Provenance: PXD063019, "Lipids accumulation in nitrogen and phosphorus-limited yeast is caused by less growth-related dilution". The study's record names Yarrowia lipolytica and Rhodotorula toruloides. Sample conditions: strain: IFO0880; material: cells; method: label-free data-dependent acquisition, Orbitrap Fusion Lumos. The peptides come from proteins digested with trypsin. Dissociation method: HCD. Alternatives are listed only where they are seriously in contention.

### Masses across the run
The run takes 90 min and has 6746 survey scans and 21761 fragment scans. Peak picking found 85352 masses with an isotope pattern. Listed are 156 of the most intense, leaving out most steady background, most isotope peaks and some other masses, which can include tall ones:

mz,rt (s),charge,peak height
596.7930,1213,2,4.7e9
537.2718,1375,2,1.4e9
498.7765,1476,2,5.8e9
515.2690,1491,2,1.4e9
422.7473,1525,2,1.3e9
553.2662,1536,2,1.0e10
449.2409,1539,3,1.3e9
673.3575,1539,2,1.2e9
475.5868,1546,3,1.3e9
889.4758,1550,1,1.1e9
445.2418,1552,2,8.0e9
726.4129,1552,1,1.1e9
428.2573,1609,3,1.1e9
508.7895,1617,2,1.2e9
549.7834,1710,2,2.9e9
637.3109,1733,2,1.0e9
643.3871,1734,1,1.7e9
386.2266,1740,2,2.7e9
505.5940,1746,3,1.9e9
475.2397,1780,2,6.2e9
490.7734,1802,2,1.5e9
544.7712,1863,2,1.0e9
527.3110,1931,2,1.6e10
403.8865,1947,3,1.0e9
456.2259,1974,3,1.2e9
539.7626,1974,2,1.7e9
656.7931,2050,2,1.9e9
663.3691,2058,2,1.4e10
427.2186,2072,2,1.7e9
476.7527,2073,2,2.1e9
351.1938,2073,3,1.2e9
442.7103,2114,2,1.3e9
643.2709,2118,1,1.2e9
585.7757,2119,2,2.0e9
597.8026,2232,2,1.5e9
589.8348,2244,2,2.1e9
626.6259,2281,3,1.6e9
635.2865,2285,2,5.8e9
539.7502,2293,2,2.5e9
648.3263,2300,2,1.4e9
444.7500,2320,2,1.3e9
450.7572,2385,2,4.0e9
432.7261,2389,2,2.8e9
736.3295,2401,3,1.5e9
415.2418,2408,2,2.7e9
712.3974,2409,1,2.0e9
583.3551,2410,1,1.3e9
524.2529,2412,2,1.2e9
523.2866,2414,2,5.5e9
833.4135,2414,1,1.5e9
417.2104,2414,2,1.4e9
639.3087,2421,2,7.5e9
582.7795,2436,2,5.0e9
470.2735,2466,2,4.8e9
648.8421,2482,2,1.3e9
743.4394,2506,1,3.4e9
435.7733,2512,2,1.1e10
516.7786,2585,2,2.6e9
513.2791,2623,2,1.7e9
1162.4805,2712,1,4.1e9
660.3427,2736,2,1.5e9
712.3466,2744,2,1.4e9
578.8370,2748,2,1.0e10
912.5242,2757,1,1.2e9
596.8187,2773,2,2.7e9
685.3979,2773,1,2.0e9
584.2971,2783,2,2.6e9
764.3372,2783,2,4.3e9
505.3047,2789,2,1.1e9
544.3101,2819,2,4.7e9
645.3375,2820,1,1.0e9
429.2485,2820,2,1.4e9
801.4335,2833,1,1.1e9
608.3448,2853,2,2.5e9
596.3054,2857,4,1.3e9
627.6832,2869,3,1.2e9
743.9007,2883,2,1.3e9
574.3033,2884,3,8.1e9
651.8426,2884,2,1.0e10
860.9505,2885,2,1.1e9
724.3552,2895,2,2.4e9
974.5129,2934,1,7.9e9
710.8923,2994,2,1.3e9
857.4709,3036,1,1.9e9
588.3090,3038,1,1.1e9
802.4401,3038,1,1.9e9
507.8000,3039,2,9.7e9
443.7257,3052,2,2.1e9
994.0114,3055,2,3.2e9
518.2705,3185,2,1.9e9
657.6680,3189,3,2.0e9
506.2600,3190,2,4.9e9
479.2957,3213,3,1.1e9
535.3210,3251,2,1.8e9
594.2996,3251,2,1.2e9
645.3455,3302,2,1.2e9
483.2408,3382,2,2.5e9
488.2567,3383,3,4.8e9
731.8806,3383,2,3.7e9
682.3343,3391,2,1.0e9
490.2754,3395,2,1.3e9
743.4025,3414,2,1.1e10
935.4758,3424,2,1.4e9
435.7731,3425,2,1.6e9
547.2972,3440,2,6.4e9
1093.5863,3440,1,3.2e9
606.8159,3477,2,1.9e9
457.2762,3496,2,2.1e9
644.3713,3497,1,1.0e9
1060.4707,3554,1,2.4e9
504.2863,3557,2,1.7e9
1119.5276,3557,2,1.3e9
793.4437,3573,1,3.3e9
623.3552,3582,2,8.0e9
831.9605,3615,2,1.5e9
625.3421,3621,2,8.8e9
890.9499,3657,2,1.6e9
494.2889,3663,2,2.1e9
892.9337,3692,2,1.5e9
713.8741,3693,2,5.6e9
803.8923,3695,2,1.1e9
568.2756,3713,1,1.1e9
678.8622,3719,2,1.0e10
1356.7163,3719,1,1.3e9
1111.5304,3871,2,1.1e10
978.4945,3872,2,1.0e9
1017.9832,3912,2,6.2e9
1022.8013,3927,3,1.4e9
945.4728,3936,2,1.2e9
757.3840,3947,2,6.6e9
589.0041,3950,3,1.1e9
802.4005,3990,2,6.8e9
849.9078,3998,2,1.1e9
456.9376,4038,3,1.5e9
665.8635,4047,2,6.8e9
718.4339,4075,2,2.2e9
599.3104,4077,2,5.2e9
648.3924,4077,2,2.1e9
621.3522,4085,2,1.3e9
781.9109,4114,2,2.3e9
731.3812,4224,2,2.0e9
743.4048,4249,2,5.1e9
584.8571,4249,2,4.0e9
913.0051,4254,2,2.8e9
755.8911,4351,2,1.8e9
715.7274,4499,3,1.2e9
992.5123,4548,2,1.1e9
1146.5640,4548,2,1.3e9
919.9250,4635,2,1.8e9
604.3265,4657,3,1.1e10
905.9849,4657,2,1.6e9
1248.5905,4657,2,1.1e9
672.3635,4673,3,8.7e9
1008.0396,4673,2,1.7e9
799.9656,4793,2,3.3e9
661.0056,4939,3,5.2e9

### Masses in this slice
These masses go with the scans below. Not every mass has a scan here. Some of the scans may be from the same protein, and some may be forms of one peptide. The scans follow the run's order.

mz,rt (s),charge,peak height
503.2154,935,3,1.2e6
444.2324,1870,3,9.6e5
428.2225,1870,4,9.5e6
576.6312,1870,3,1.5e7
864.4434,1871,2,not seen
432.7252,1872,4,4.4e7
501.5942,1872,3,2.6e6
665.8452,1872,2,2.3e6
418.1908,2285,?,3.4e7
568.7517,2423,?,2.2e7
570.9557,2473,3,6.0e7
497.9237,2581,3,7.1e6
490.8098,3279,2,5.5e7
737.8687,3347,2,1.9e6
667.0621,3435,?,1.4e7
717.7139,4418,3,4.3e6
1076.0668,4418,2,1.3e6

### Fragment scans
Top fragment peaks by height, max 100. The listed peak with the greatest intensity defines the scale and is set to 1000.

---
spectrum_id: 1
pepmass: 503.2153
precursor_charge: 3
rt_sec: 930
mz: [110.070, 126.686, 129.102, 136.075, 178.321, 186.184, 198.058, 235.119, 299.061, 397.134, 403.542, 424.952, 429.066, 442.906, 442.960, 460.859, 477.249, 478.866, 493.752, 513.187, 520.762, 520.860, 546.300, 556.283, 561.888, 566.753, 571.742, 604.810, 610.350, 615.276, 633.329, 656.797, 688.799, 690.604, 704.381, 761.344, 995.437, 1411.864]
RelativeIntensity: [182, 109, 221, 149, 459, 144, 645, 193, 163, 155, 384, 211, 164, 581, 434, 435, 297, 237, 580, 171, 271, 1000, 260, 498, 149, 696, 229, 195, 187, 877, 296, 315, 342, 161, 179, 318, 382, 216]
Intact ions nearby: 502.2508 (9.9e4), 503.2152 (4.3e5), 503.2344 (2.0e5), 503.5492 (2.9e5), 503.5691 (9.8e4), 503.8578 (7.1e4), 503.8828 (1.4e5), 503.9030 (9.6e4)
Fragment assignments: -
Proposed sequence: none found

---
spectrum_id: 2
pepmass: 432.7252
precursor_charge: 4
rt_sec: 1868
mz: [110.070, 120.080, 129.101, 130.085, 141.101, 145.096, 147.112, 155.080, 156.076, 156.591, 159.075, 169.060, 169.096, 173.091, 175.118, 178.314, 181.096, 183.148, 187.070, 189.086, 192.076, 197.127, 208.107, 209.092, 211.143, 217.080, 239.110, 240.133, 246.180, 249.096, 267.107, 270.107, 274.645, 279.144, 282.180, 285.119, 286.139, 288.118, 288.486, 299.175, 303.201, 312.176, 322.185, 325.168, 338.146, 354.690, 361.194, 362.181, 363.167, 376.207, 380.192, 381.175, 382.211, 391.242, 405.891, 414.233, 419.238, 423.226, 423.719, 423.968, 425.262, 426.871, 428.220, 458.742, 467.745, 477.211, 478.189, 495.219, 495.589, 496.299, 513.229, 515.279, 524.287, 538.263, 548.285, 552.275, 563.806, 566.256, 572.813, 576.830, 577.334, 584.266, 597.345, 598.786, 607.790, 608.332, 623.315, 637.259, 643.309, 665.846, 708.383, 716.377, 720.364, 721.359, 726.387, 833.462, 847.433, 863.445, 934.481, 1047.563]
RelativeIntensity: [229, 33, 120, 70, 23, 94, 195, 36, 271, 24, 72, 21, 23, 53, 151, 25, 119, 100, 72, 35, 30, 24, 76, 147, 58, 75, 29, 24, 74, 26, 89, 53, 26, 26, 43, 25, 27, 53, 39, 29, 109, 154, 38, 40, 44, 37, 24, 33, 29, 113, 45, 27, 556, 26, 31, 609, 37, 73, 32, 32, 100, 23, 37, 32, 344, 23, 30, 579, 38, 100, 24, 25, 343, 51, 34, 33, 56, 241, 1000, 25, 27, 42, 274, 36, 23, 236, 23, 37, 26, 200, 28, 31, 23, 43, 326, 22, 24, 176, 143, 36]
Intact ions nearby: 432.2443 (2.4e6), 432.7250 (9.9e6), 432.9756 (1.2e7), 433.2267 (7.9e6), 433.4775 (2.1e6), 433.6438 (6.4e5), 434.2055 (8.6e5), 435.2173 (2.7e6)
Fragment assignments: 110.070 = Imm-H, 141.101 = int. PA-CO, 145.096 = int. AT-CO, 155.080 = int. AT-H2O, 156.591 = y2 2+, 159.075 = int. DA-CO, 169.096 = int. PA, 173.091 = int. AT, 175.118 = y1, 183.148 = int. PL-CO, 187.070 = int. DA, 189.086 = int. TD-CO, 208.107 = b2-H2O, 209.092 = b2-NH3, 211.143 = int. PL, 217.080 = int. TD, 249.096 = int. HE-H2O, 267.107 = int. HE, 270.107 = int. ATD-H2O, 279.144 = b3-H2O, 282.180 = int. APL, 288.118 = int. ATD, 288.486 = y7 3+, 299.175 = y5 2+, 312.176 = y2, 322.185 = int. LAH, 338.146 = int. AHE, 354.690 = y6-H2O 2+, 380.192 = b4-H2O, 381.175 = b4-NH3, 382.211 = y10 3+, 405.891 = y11 3+, 419.238 = int. PLAH, 425.262 = y3, 428.220 = parent-H2O 4+, 458.742 = y8-H2O 2+, 467.745 = y8 2+, 495.219 = b5-H2O, 496.299 = y4, 513.229 = b5, 515.279 = y9-H2O 2+, 524.287 = y9 2+, 548.285 = int. PLAHE, 563.806 = y10-H2O 2+, 566.256 = b6-H2O, 572.813 = y10 2+, 584.266 = b6, 597.345 = y5, 607.790 = b12-H2O 2+, 608.332 = y11 2+, 643.309 = b13-H2O 2+, 665.846 = y12 2+, 708.383 = y6-H2O, 726.387 = y6, 847.433 = b9-H2O, 863.445 = y7, 934.481 = y8, 1047.563 = y9
Proposed sequence: QPATDAPLAHETAIHR
P(correct): 99%

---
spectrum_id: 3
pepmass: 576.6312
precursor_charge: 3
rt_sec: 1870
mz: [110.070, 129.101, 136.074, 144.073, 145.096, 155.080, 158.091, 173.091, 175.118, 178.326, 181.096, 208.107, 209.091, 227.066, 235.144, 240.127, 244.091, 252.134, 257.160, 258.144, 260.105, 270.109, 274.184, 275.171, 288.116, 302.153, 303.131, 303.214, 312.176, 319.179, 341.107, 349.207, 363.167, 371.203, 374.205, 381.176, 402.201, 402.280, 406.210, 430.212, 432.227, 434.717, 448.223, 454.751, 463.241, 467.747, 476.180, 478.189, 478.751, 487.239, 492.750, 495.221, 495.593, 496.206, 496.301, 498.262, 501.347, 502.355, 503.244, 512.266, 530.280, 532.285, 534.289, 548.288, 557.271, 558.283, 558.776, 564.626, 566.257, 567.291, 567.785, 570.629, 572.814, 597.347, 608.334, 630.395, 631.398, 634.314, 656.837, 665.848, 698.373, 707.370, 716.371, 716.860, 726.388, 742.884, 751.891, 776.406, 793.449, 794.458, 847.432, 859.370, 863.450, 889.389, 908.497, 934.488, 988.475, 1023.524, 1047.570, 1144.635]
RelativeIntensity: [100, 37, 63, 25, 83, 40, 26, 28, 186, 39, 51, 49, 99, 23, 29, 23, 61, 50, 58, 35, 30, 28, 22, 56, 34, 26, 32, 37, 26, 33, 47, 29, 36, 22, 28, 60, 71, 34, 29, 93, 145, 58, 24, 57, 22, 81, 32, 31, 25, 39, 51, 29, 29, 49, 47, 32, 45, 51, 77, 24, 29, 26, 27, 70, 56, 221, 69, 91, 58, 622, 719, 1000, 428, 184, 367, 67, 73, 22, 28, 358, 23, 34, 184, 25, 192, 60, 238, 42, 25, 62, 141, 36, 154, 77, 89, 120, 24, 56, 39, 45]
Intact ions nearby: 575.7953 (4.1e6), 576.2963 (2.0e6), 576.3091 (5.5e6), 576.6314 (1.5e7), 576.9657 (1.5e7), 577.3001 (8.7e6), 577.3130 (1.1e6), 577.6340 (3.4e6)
Same neutral mass as scan 2, at another charge and at about the same time. The peaks in common include that scan's y6, y7, y8, y8 2+, y9, y10 2+, y11 2+ and y12 2+.
Fragment assignments: 110.070 = Imm-H, 145.096 = int. AT-CO, 155.080 = int. AT-H2O, 158.091 = y1-NH3, 173.091 = int. AT, 175.118 = y1, 208.107 = b2-H2O, 209.091 = b2-NH3, 312.176 = y2, 381.176 = b4-NH3, 432.227 = y7 2+, 467.747 = y8 2+, 492.750 = b10-H2O 2+, 495.221 = b5-H2O, 496.206 = b5-NH3, 496.301 = y4, 557.271 = b11-H2O 2+, 566.257 = b6-H2O, 570.629 = parent-H2O 3+, 572.814 = y10 2+, 597.347 = y5, 608.334 = y11 2+, 656.837 = y12-H2O 2+, 665.848 = y12 2+, 707.370 = y13-H2O 2+, 716.371 = y13 2+, 726.388 = y6, 742.884 = y14-H2O 2+, 751.891 = y14 2+, 847.432 = b9-H2O, 863.450 = y7, 934.488 = y8, 1047.570 = y9
Proposed sequence: QPATDAPLAHETAIHR
P(correct): 99%

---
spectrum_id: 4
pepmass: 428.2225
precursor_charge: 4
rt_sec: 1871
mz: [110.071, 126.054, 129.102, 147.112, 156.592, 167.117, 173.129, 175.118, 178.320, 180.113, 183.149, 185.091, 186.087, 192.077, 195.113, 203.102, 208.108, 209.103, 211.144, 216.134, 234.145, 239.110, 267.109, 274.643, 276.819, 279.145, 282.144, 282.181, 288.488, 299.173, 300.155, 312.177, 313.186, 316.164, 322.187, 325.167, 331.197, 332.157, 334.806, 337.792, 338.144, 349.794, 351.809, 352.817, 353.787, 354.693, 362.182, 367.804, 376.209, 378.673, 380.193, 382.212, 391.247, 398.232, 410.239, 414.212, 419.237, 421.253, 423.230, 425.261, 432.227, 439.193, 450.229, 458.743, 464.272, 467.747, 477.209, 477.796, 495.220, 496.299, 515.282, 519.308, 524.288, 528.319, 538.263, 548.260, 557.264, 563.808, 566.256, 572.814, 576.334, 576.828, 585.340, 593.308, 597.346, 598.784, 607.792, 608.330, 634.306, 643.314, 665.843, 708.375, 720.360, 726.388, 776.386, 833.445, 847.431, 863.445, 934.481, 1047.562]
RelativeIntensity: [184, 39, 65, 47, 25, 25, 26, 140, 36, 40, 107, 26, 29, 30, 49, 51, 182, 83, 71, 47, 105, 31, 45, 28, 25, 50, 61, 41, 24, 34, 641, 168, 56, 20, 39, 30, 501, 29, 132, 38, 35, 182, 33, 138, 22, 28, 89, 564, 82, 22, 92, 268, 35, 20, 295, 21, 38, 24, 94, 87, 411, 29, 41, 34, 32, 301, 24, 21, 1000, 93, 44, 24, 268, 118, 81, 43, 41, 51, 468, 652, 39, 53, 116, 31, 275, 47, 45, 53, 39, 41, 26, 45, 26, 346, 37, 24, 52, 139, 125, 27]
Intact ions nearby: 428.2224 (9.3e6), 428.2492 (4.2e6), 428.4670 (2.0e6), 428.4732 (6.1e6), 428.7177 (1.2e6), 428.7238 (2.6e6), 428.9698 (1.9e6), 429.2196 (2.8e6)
Compared with scan 2, this peptide measures about 18.01 Da lighter. Recurring here: that scan's y8, y8 2+, y9, y9 2+, y10 2+, y10 3+, y11 2+ and y12 2+. Shifted by that mass: that scan's b5 to 495.220, b6 to 566.256.
Fragment assignments: 110.071 = Imm-H, 156.592 = y2 2+, 175.118 = y1, 183.149 = int. PL-CO, 208.108 = b2-H2O, 209.103 = int. AH, 211.144 = int. PL, 267.109 = int. HE, 279.145 = b3-H2O, 282.181 = int. APL, 288.488 = y7 3+, 299.173 = y5 2+, 312.177 = y2, 322.187 = int. LAH, 338.144 = int. AHE, 354.693 = y6-H2O 2+, 362.182 = b4-H2O, 380.193 = b4, 382.212 = y10 3+, 419.237 = int. PLAH, 425.261 = y3, 432.227 = y7 2+, 439.193 = int. AHET, 458.743 = y8-H2O 2+, 467.747 = y8 2+, 477.209 = b5-H2O, 495.220 = b5, 496.299 = y4, 515.282 = y9-H2O 2+, 524.288 = y9 2+, 538.263 = a6, 548.260 = b11-H2O 2+, 557.264 = b11 2+, 563.808 = y10-H2O 2+, 566.256 = b6, 572.814 = y10 2+, 597.346 = y5, 598.784 = b12-H2O 2+, 607.792 = b12 2+, 608.330 = y11 2+, 634.306 = b13-H2O 2+, 643.314 = b13 2+, 665.843 = y12 2+, 708.375 = y6-H2O, 726.388 = y6, 776.386 = b8, 847.431 = b9, 863.445 = y7, 934.481 = y8, 1047.562 = y9
Proposed sequence: QPAT(-h2o)DAPLAHETAIHR
P(correct): 80%

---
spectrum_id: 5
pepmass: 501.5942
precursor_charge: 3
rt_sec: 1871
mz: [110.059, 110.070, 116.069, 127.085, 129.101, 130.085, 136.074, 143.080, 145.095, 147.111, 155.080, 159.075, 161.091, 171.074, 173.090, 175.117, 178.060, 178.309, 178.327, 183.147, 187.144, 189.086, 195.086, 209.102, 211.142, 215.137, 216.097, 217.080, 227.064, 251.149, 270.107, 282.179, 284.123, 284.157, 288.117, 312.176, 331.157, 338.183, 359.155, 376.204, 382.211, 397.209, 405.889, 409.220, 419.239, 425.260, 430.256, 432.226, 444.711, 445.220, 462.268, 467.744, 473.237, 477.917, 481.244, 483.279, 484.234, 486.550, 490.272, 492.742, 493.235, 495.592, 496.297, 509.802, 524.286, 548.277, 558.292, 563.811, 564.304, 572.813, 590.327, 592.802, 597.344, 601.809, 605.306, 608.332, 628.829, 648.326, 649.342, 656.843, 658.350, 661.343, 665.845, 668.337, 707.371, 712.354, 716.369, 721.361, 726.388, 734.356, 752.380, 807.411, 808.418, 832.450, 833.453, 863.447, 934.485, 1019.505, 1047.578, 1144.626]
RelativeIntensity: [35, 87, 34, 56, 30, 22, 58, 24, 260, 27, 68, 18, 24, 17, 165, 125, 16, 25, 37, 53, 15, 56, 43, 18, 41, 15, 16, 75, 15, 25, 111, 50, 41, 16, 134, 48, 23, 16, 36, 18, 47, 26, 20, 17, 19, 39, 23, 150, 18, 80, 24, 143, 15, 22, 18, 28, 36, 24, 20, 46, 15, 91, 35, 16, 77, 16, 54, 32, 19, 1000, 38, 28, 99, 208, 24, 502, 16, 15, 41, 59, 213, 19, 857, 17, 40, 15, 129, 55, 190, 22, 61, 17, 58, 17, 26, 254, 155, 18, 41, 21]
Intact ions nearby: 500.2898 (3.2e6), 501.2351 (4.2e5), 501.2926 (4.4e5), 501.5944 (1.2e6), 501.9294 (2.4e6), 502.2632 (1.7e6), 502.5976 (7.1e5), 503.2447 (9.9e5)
Compared with scan 2, the neutral mass is about 225.11 Da lighter. The two peak together, so the shorter may have broken off the longer in the ion source. Shared peaks include scan 2's y8, y8 2+, y9, y9 2+, y10 2+, y11 2+, y11 3+ and y12 2+. Shifted by that mass: that scan's b5 to 288.117 (b3 here), b6 to 359.155 (b4 here).
Fragment assignments: 110.070 = Imm-H, 145.095 = a2, 155.080 = b2-H2O, 173.090 = b2, 175.117 = y1, 183.147 = int. PL-CO, 189.086 = int. TD-CO, 209.102 = int. AH, 211.142 = int. PL, 217.080 = int. TD, 251.149 = int. IH, 270.107 = b3-H2O, 282.179 = int. APL, 284.123 = int. DAP, 288.117 = b3, 312.176 = y2, 359.155 = b4, 397.209 = int. DAPL, 405.889 = y11 3+, 419.239 = int. PLAH, 425.260 = y3, 432.226 = y7 2+, 444.711 = b9-H2O 2+, 467.744 = y8 2+, 477.917 = y13 3+, 495.592 = parent-H2O 3+, 496.297 = y4, 524.286 = y9 2+, 548.277 = int. PLAHE, 563.811 = y10-H2O 2+, 564.304 = y10-NH3 2+, 572.813 = y10 2+, 597.344 = y5, 608.332 = y11 2+, 656.843 = y12-H2O 2+, 665.845 = y12 2+, 707.371 = y13-H2O 2+, 716.369 = y13 2+, 726.388 = y6, 863.447 = y7, 934.485 = y8, 1047.578 = y9, 1144.626 = y10
Proposed sequence: ATDAPLAHETAIHR
P(correct): 99%

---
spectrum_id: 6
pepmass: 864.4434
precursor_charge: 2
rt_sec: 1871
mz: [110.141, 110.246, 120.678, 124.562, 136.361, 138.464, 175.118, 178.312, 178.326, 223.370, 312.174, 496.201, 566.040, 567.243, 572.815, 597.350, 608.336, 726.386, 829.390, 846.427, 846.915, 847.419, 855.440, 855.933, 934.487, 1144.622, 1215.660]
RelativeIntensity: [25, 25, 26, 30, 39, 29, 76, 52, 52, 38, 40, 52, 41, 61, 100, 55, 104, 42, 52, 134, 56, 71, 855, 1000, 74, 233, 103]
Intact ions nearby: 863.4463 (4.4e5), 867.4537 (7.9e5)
Same neutral mass as scan 3, in a different charge state and at about the same time. Recurring here: scan 3's y1, y2, y5, y6, y8, y10 2+ and y11 2+.
Fragment assignments: 175.118 = y1, 312.174 = y2, 496.201 = b5-NH3, 567.243 = b6-NH3, 572.815 = y10 2+, 597.350 = y5, 608.336 = y11 2+, 726.386 = y6, 846.427 = y7-NH3, 847.419 = b9-H2O, 855.440 = parent-H2O 2+, 855.933 = parent-NH3 2+, 934.487 = y8, 1144.622 = y10, 1215.660 = y11
Proposed sequence: QPATDAPLAHETAIHR
P(correct): 90%

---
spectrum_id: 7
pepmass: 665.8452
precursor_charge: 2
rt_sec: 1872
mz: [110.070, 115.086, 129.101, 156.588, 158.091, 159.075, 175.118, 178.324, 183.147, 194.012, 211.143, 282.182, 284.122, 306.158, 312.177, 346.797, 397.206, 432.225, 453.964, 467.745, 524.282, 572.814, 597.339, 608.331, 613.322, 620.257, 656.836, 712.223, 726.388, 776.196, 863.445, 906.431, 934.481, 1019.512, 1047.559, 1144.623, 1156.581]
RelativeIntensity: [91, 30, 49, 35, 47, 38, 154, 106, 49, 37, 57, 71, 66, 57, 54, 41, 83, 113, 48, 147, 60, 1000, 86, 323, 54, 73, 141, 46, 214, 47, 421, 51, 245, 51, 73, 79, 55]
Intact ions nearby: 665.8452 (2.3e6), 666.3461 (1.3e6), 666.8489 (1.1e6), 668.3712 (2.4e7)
Against scan 5, the neutral mass is about 172.08 Da lighter. The two peak together, so the shorter may have broken off the longer in the ion source. The peaks in common include scan 5's y7 2+, y8, y8 2+, y9, y9 2+, y10, y10 2+ and y11 2+.
Fragment assignments: 110.070 = Imm-H, 158.091 = y1-NH3, 159.075 = a2, 175.118 = y1, 183.147 = int. PL-CO, 211.143 = int. PL, 282.182 = int. APL, 284.122 = b3, 312.177 = y2, 397.206 = b4, 432.225 = y7 2+, 467.745 = y8 2+, 524.282 = y9 2+, 572.814 = y10 2+, 597.339 = y5, 608.331 = y11 2+, 656.836 = parent-H2O 2+, 726.388 = y6, 863.445 = y7, 906.431 = b9, 934.481 = y8, 1019.512 = b10, 1047.559 = y9, 1144.623 = y10, 1156.581 = b11
Proposed sequence: DAPLAHETAIHR
P(correct): 99%

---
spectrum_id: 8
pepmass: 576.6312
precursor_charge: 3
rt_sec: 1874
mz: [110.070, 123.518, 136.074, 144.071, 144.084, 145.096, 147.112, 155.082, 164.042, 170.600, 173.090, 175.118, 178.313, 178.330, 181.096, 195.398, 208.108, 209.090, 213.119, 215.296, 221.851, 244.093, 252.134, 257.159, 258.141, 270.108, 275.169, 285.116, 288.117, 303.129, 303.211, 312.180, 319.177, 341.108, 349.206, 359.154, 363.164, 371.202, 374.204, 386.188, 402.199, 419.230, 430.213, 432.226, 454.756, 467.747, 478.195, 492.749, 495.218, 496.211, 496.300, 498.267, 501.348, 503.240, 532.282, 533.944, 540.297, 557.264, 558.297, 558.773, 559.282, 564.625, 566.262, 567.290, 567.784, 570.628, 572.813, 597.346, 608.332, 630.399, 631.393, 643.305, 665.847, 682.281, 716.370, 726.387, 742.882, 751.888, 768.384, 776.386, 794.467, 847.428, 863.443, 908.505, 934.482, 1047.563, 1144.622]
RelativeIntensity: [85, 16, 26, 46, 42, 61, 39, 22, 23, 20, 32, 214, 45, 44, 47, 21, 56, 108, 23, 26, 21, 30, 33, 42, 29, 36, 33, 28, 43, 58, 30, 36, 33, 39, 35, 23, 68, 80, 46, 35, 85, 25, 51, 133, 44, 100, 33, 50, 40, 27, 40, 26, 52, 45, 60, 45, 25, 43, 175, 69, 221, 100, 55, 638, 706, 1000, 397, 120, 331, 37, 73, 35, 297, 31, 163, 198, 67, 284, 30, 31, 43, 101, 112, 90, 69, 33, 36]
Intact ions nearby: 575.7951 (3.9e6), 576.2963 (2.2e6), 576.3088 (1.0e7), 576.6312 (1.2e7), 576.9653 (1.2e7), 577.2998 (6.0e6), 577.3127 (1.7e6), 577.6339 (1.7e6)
Same precursor as scan 3 and at about the same time. Shared peaks include that scan's y8, y8 2+, y9, y10 2+, y11 2+, y12 2+, y13 2+ and y14 2+.
Fragment assignments: 110.070 = Imm-H, 145.096 = int. AT-CO, 155.082 = int. AT-H2O, 173.090 = int. AT, 175.118 = y1, 208.108 = b2-H2O, 209.090 = b2-NH3, 270.108 = int. ATD-H2O, 288.117 = int. ATD, 312.180 = y2, 359.154 = int. ATDA, 432.226 = y7 2+, 467.747 = y8 2+, 492.749 = b10-H2O 2+, 495.218 = b5-H2O, 496.300 = y4, 533.944 = y15 3+, 557.264 = b11-H2O 2+, 566.262 = b6-H2O, 570.628 = parent-H2O 3+, 572.813 = y10 2+, 597.346 = y5, 608.332 = y11 2+, 643.305 = b13-H2O 2+, 665.847 = y12 2+, 716.370 = y13 2+, 726.387 = y6, 742.882 = y14-H2O 2+, 751.888 = y14 2+, 768.384 = b15-H2O 2+, 776.386 = b8-H2O, 847.428 = b9-H2O, 863.443 = y7, 934.482 = y8, 1047.563 = y9, 1144.622 = y10
Proposed sequence: QPATDAPLAHETAIHR
P(correct): 99%

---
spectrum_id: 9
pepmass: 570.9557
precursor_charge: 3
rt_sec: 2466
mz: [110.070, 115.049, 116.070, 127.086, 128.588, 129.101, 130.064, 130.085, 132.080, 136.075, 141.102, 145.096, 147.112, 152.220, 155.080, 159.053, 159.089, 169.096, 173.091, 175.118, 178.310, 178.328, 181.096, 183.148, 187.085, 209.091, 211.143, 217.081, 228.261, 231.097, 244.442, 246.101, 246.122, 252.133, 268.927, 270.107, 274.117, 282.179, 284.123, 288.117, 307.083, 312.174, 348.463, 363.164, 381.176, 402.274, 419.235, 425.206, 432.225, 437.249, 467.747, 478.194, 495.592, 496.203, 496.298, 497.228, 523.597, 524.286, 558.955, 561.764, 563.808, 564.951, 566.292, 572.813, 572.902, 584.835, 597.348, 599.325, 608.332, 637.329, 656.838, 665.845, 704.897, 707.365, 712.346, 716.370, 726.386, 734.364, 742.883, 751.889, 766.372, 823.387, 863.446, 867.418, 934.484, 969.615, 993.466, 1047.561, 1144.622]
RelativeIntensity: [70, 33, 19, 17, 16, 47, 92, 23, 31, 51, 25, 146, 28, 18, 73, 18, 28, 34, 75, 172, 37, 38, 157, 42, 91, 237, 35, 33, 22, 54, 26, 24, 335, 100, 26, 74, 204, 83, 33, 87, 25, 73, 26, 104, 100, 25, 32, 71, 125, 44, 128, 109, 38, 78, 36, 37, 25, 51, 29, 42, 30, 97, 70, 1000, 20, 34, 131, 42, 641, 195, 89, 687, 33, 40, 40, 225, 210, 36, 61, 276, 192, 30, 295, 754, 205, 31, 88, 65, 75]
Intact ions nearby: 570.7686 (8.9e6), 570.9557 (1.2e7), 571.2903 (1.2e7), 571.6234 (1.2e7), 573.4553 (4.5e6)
Relative to scan 2, this peptide measures about 17.03 Da lighter. Recurring here: scan 2's y7, y8, y8 2+, y9, y9 2+, y10 2+, y11 2+ and y12 2+. Moved by the same mass: scan 2's b5 to 496.203.
Fragment assignments: 110.070 = Imm-H, 141.102 = int. PA-CO, 145.096 = int. AT-CO, 155.080 = int. AT-H2O, 169.096 = int. PA, 173.091 = int. AT, 175.118 = y1, 181.096 = a2, 183.148 = int. PL-CO, 209.091 = b2, 211.143 = int. PL, 217.081 = int. TD, 231.097 = int. ET, 252.133 = a3, 270.107 = int. ATD-H2O, 282.179 = int. APL, 284.123 = int. DAP, 288.117 = int. ATD, 312.174 = y2, 363.164 = b4-H2O, 381.176 = b4, 432.225 = y7 2+, 467.747 = y8 2+, 478.194 = b5-H2O, 496.203 = b5, 496.298 = y4, 524.286 = y9 2+, 563.808 = y10-H2O 2+, 564.951 = parent-H2O 3+, 572.813 = y10 2+, 597.348 = y5, 599.325 = y11-H2O 2+, 608.332 = y11 2+, 656.838 = y12-H2O 2+, 665.845 = y12 2+, 707.365 = y13-H2O 2+, 716.370 = y13 2+, 726.386 = y6, 742.883 = y14-H2O 2+, 751.889 = y14 2+, 863.446 = y7, 934.484 = y8, 1047.561 = y9, 1144.622 = y10
Proposed sequence: (pyro)-QPATDAPLAHETAIHR
P(correct): 99%

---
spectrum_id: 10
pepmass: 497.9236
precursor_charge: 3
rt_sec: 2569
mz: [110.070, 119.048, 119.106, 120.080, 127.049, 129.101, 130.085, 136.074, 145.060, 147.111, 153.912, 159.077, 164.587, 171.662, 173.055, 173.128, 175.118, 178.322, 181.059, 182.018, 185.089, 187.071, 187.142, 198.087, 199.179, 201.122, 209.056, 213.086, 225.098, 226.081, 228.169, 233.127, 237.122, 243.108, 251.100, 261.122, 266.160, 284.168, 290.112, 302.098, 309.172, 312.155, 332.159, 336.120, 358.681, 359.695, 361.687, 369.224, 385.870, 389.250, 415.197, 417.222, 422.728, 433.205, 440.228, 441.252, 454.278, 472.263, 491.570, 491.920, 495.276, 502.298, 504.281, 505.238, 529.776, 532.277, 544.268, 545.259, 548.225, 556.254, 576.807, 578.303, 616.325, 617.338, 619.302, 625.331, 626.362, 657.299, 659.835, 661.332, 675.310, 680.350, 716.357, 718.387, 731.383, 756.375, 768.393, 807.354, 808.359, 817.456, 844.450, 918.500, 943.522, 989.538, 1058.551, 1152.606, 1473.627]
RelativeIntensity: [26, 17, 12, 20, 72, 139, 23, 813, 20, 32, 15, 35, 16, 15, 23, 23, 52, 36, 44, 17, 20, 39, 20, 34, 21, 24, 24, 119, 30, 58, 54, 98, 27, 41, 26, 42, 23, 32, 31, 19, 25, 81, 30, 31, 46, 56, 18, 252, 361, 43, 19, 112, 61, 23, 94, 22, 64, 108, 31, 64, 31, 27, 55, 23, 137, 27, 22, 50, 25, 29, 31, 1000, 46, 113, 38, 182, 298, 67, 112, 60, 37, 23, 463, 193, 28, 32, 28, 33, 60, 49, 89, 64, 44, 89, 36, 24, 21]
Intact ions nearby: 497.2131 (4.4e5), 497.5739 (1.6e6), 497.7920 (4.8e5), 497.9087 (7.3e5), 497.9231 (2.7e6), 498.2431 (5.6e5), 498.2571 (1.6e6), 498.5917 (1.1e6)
Fragment assignments: 110.070 = Imm-H, 129.101 = y1-H2O, 130.085 = y1-NH3, 136.074 = Imm-Y, 147.111 = y1, 225.098 = b2-H2O, 226.081 = b2-NH3, 243.108 = b2, 266.160 = y2-H2O, 284.168 = y2, 309.172 = y5 2+, 332.159 = int. PYA, 359.695 = y6 2+, 417.222 = y11 3+, 433.205 = int. PYAT, 454.278 = y4, 491.920 = parent-H2O 3+, 495.276 = y9 2+, 532.277 = int. PYATV, 556.254 = b5-H2O, 576.807 = y10 2+, 616.325 = y11-H2O 2+, 617.338 = y5, 625.331 = y11 2+, 657.299 = b6-H2O, 675.310 = b6, 718.387 = y6, 756.375 = b7-H2O, 817.456 = y7, 918.500 = y8, 989.538 = y9, 1152.606 = y10
Proposed sequence: QNPYATVTYGLHK
P(correct): 99%

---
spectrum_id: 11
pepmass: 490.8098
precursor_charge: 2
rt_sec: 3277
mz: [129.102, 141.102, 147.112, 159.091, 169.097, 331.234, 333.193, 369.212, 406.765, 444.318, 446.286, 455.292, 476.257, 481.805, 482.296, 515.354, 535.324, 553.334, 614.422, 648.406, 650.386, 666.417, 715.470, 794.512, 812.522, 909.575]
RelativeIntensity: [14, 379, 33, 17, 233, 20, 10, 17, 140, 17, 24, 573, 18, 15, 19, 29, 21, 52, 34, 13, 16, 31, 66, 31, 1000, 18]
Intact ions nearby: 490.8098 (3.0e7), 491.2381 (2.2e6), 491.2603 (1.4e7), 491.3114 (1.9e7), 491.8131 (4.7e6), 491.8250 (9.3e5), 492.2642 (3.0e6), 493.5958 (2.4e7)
Fragment assignments: 129.102 = y1-H2O, 141.102 = a2, 147.112 = y1, 169.097 = b2, 331.234 = y3, 369.212 = int. PTVA, 406.765 = y8 2+, 444.318 = y4, 446.286 = y9-H2O 2+, 455.292 = y9 2+, 481.805 = parent-H2O 2+, 482.296 = parent-NH3 2+, 515.354 = y5, 553.334 = int. PTVALA, 614.422 = y6, 650.386 = b7, 715.470 = y7, 794.512 = y8-H2O, 812.522 = y8, 909.575 = y9
Proposed sequence: APPTVALALK
P(correct): 99%

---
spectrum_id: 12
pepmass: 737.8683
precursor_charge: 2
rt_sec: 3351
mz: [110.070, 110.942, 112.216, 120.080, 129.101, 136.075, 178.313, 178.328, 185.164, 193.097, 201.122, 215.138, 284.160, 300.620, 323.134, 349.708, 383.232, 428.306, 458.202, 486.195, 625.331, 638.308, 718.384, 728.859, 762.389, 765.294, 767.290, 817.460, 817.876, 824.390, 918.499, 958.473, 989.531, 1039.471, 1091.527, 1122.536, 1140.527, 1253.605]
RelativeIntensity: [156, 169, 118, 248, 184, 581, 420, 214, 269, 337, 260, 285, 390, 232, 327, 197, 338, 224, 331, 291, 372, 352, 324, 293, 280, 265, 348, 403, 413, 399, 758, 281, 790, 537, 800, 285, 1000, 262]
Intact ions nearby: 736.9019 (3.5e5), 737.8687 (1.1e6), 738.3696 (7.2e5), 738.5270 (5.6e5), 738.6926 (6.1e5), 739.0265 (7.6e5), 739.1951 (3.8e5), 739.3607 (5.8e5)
Compared with scan 10, this peptide measures about 17.03 Da lighter. Recurring here: scan 10's y6, y7, y8, y9 and y11 2+.
Fragment assignments: 110.070 = Imm-H, 129.101 = y1-H2O, 136.075 = Imm-Y, 323.134 = b3, 458.202 = a4, 486.195 = b4, 625.331 = y11 2+, 718.384 = y6, 728.859 = parent-H2O 2+, 817.460 = y7, 918.499 = y8, 989.531 = y9
Proposed sequence: (pyro)-QNPYATVTYGLHK
P(correct): 99%

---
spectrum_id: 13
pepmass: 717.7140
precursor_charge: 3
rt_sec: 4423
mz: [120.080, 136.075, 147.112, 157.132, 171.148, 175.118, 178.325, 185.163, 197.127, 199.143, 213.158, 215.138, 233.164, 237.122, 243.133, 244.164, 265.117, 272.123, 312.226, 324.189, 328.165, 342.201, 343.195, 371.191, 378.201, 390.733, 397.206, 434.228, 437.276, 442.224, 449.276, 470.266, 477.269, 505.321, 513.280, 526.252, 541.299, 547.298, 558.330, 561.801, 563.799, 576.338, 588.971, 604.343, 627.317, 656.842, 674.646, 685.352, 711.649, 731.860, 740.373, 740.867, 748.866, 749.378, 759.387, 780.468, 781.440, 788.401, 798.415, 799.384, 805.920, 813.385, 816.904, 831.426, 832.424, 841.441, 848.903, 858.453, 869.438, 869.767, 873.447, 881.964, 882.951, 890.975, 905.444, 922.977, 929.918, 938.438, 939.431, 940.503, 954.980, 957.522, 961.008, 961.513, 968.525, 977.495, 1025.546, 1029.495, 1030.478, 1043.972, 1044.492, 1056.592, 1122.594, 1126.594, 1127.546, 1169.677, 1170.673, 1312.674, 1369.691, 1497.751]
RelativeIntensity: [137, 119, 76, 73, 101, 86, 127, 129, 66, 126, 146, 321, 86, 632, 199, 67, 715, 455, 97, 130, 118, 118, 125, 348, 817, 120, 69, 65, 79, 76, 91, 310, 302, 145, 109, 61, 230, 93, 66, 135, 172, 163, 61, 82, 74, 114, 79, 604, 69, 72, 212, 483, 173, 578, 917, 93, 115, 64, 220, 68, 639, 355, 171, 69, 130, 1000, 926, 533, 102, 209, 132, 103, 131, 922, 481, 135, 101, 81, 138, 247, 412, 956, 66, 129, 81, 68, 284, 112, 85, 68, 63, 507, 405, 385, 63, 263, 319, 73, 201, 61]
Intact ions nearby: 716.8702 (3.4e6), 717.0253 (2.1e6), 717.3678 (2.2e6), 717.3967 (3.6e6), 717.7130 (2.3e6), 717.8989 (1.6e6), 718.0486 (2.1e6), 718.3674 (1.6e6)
Fragment assignments: 175.118 = y1, 272.123 = b3, 343.195 = a4, 371.191 = b4, 470.266 = b5, 513.280 = y10 2+, 541.299 = b6, 563.799 = y11 2+, 604.343 = y5, 656.842 = y12 2+, 685.352 = y13 2+, 740.373 = y14-H2O 2+, 740.867 = y14-NH3 2+, 749.378 = y14 2+, 798.415 = y7, 805.920 = y15 2+, 832.424 = y16-H2O 2+, 841.441 = y16 2+, 873.447 = b18-NH3 2+, 881.964 = b18 2+, 890.975 = y17 2+, 940.503 = y18 2+, 968.525 = y9, 1025.546 = b10, 1126.594 = b11, 1312.674 = y12, 1369.691 = y13, 1497.751 = y14
Proposed sequence: GDVVVAIQGWTGGLGHTNTLR
P(correct): 99%
Probable second peptide in the scan: TYLVVVPDIAESK/2 at m/z 717.40, with 147.112 = y1, 265.117 = b2, 378.201 = b3, 477.269 = b4, 576.338 = b5, 759.387 = y7, 858.453 = y8, 957.522 = y9, 1056.592 = y10, 1169.677 = y11

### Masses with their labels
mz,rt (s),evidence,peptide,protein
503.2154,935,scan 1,no label,-
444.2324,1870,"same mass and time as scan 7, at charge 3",DAPLAHETAIHR,RRM domain-containing protein (A0A0K3CIX2)
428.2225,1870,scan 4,QPAT(-h2o)DAPLAHETAIHR (uncertain),"RRM domain-containing protein (A0A0K3CIX2), if the peptide is right"
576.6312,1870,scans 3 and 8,QPATDAPLAHETAIHR,RRM domain-containing protein (A0A0K3CIX2)
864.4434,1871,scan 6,QPATDAPLAHETAIHR,RRM domain-containing protein (A0A0K3CIX2)
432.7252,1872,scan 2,QPATDAPLAHETAIHR,RRM domain-containing protein (A0A0K3CIX2)
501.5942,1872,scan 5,ATDAPLAHETAIHR,RRM domain-containing protein (A0A0K3CIX2)
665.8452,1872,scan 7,DAPLAHETAIHR,RRM domain-containing protein (A0A0K3CIX2)
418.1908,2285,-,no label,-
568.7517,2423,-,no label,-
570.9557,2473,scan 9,(pyro)-QPATDAPLAHETAIHR,RRM domain-containing protein (A0A0K3CIX2)
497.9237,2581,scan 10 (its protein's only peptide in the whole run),QNPYATVTYGLHK,Calcineurin temperature suppressor Cts1 (A0A511KGT3) (rests on one peptide)
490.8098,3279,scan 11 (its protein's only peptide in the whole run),APPTVALALK,5-formyltetrahydrofolate cyclo-ligase (A0A061BHC6) (rests on one peptide)
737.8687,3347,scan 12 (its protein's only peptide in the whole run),(pyro)-QNPYATVTYGLHK,Calcineurin temperature suppressor Cts1 (A0A511KGT3) (rests on one peptide)
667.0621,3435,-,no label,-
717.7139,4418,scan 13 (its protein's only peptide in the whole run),GDVVVAIQGWTGGLGHTNTLR,PYK1 (rests on one peptide)
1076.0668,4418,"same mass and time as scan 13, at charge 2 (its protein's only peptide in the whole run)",GDVVVAIQGWTGGLGHTNTLR,PYK1 (rests on one peptide)

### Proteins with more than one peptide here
- Scans 2, 3, 5, 6, 7, 8 and 9: 3 peptides of RRM domain-containing protein (FGENESH: predicted gene_9.90, A0A0K3CIX2). These scans cover residues 551-566 of its 804 residues. Scan 4 may belong here too.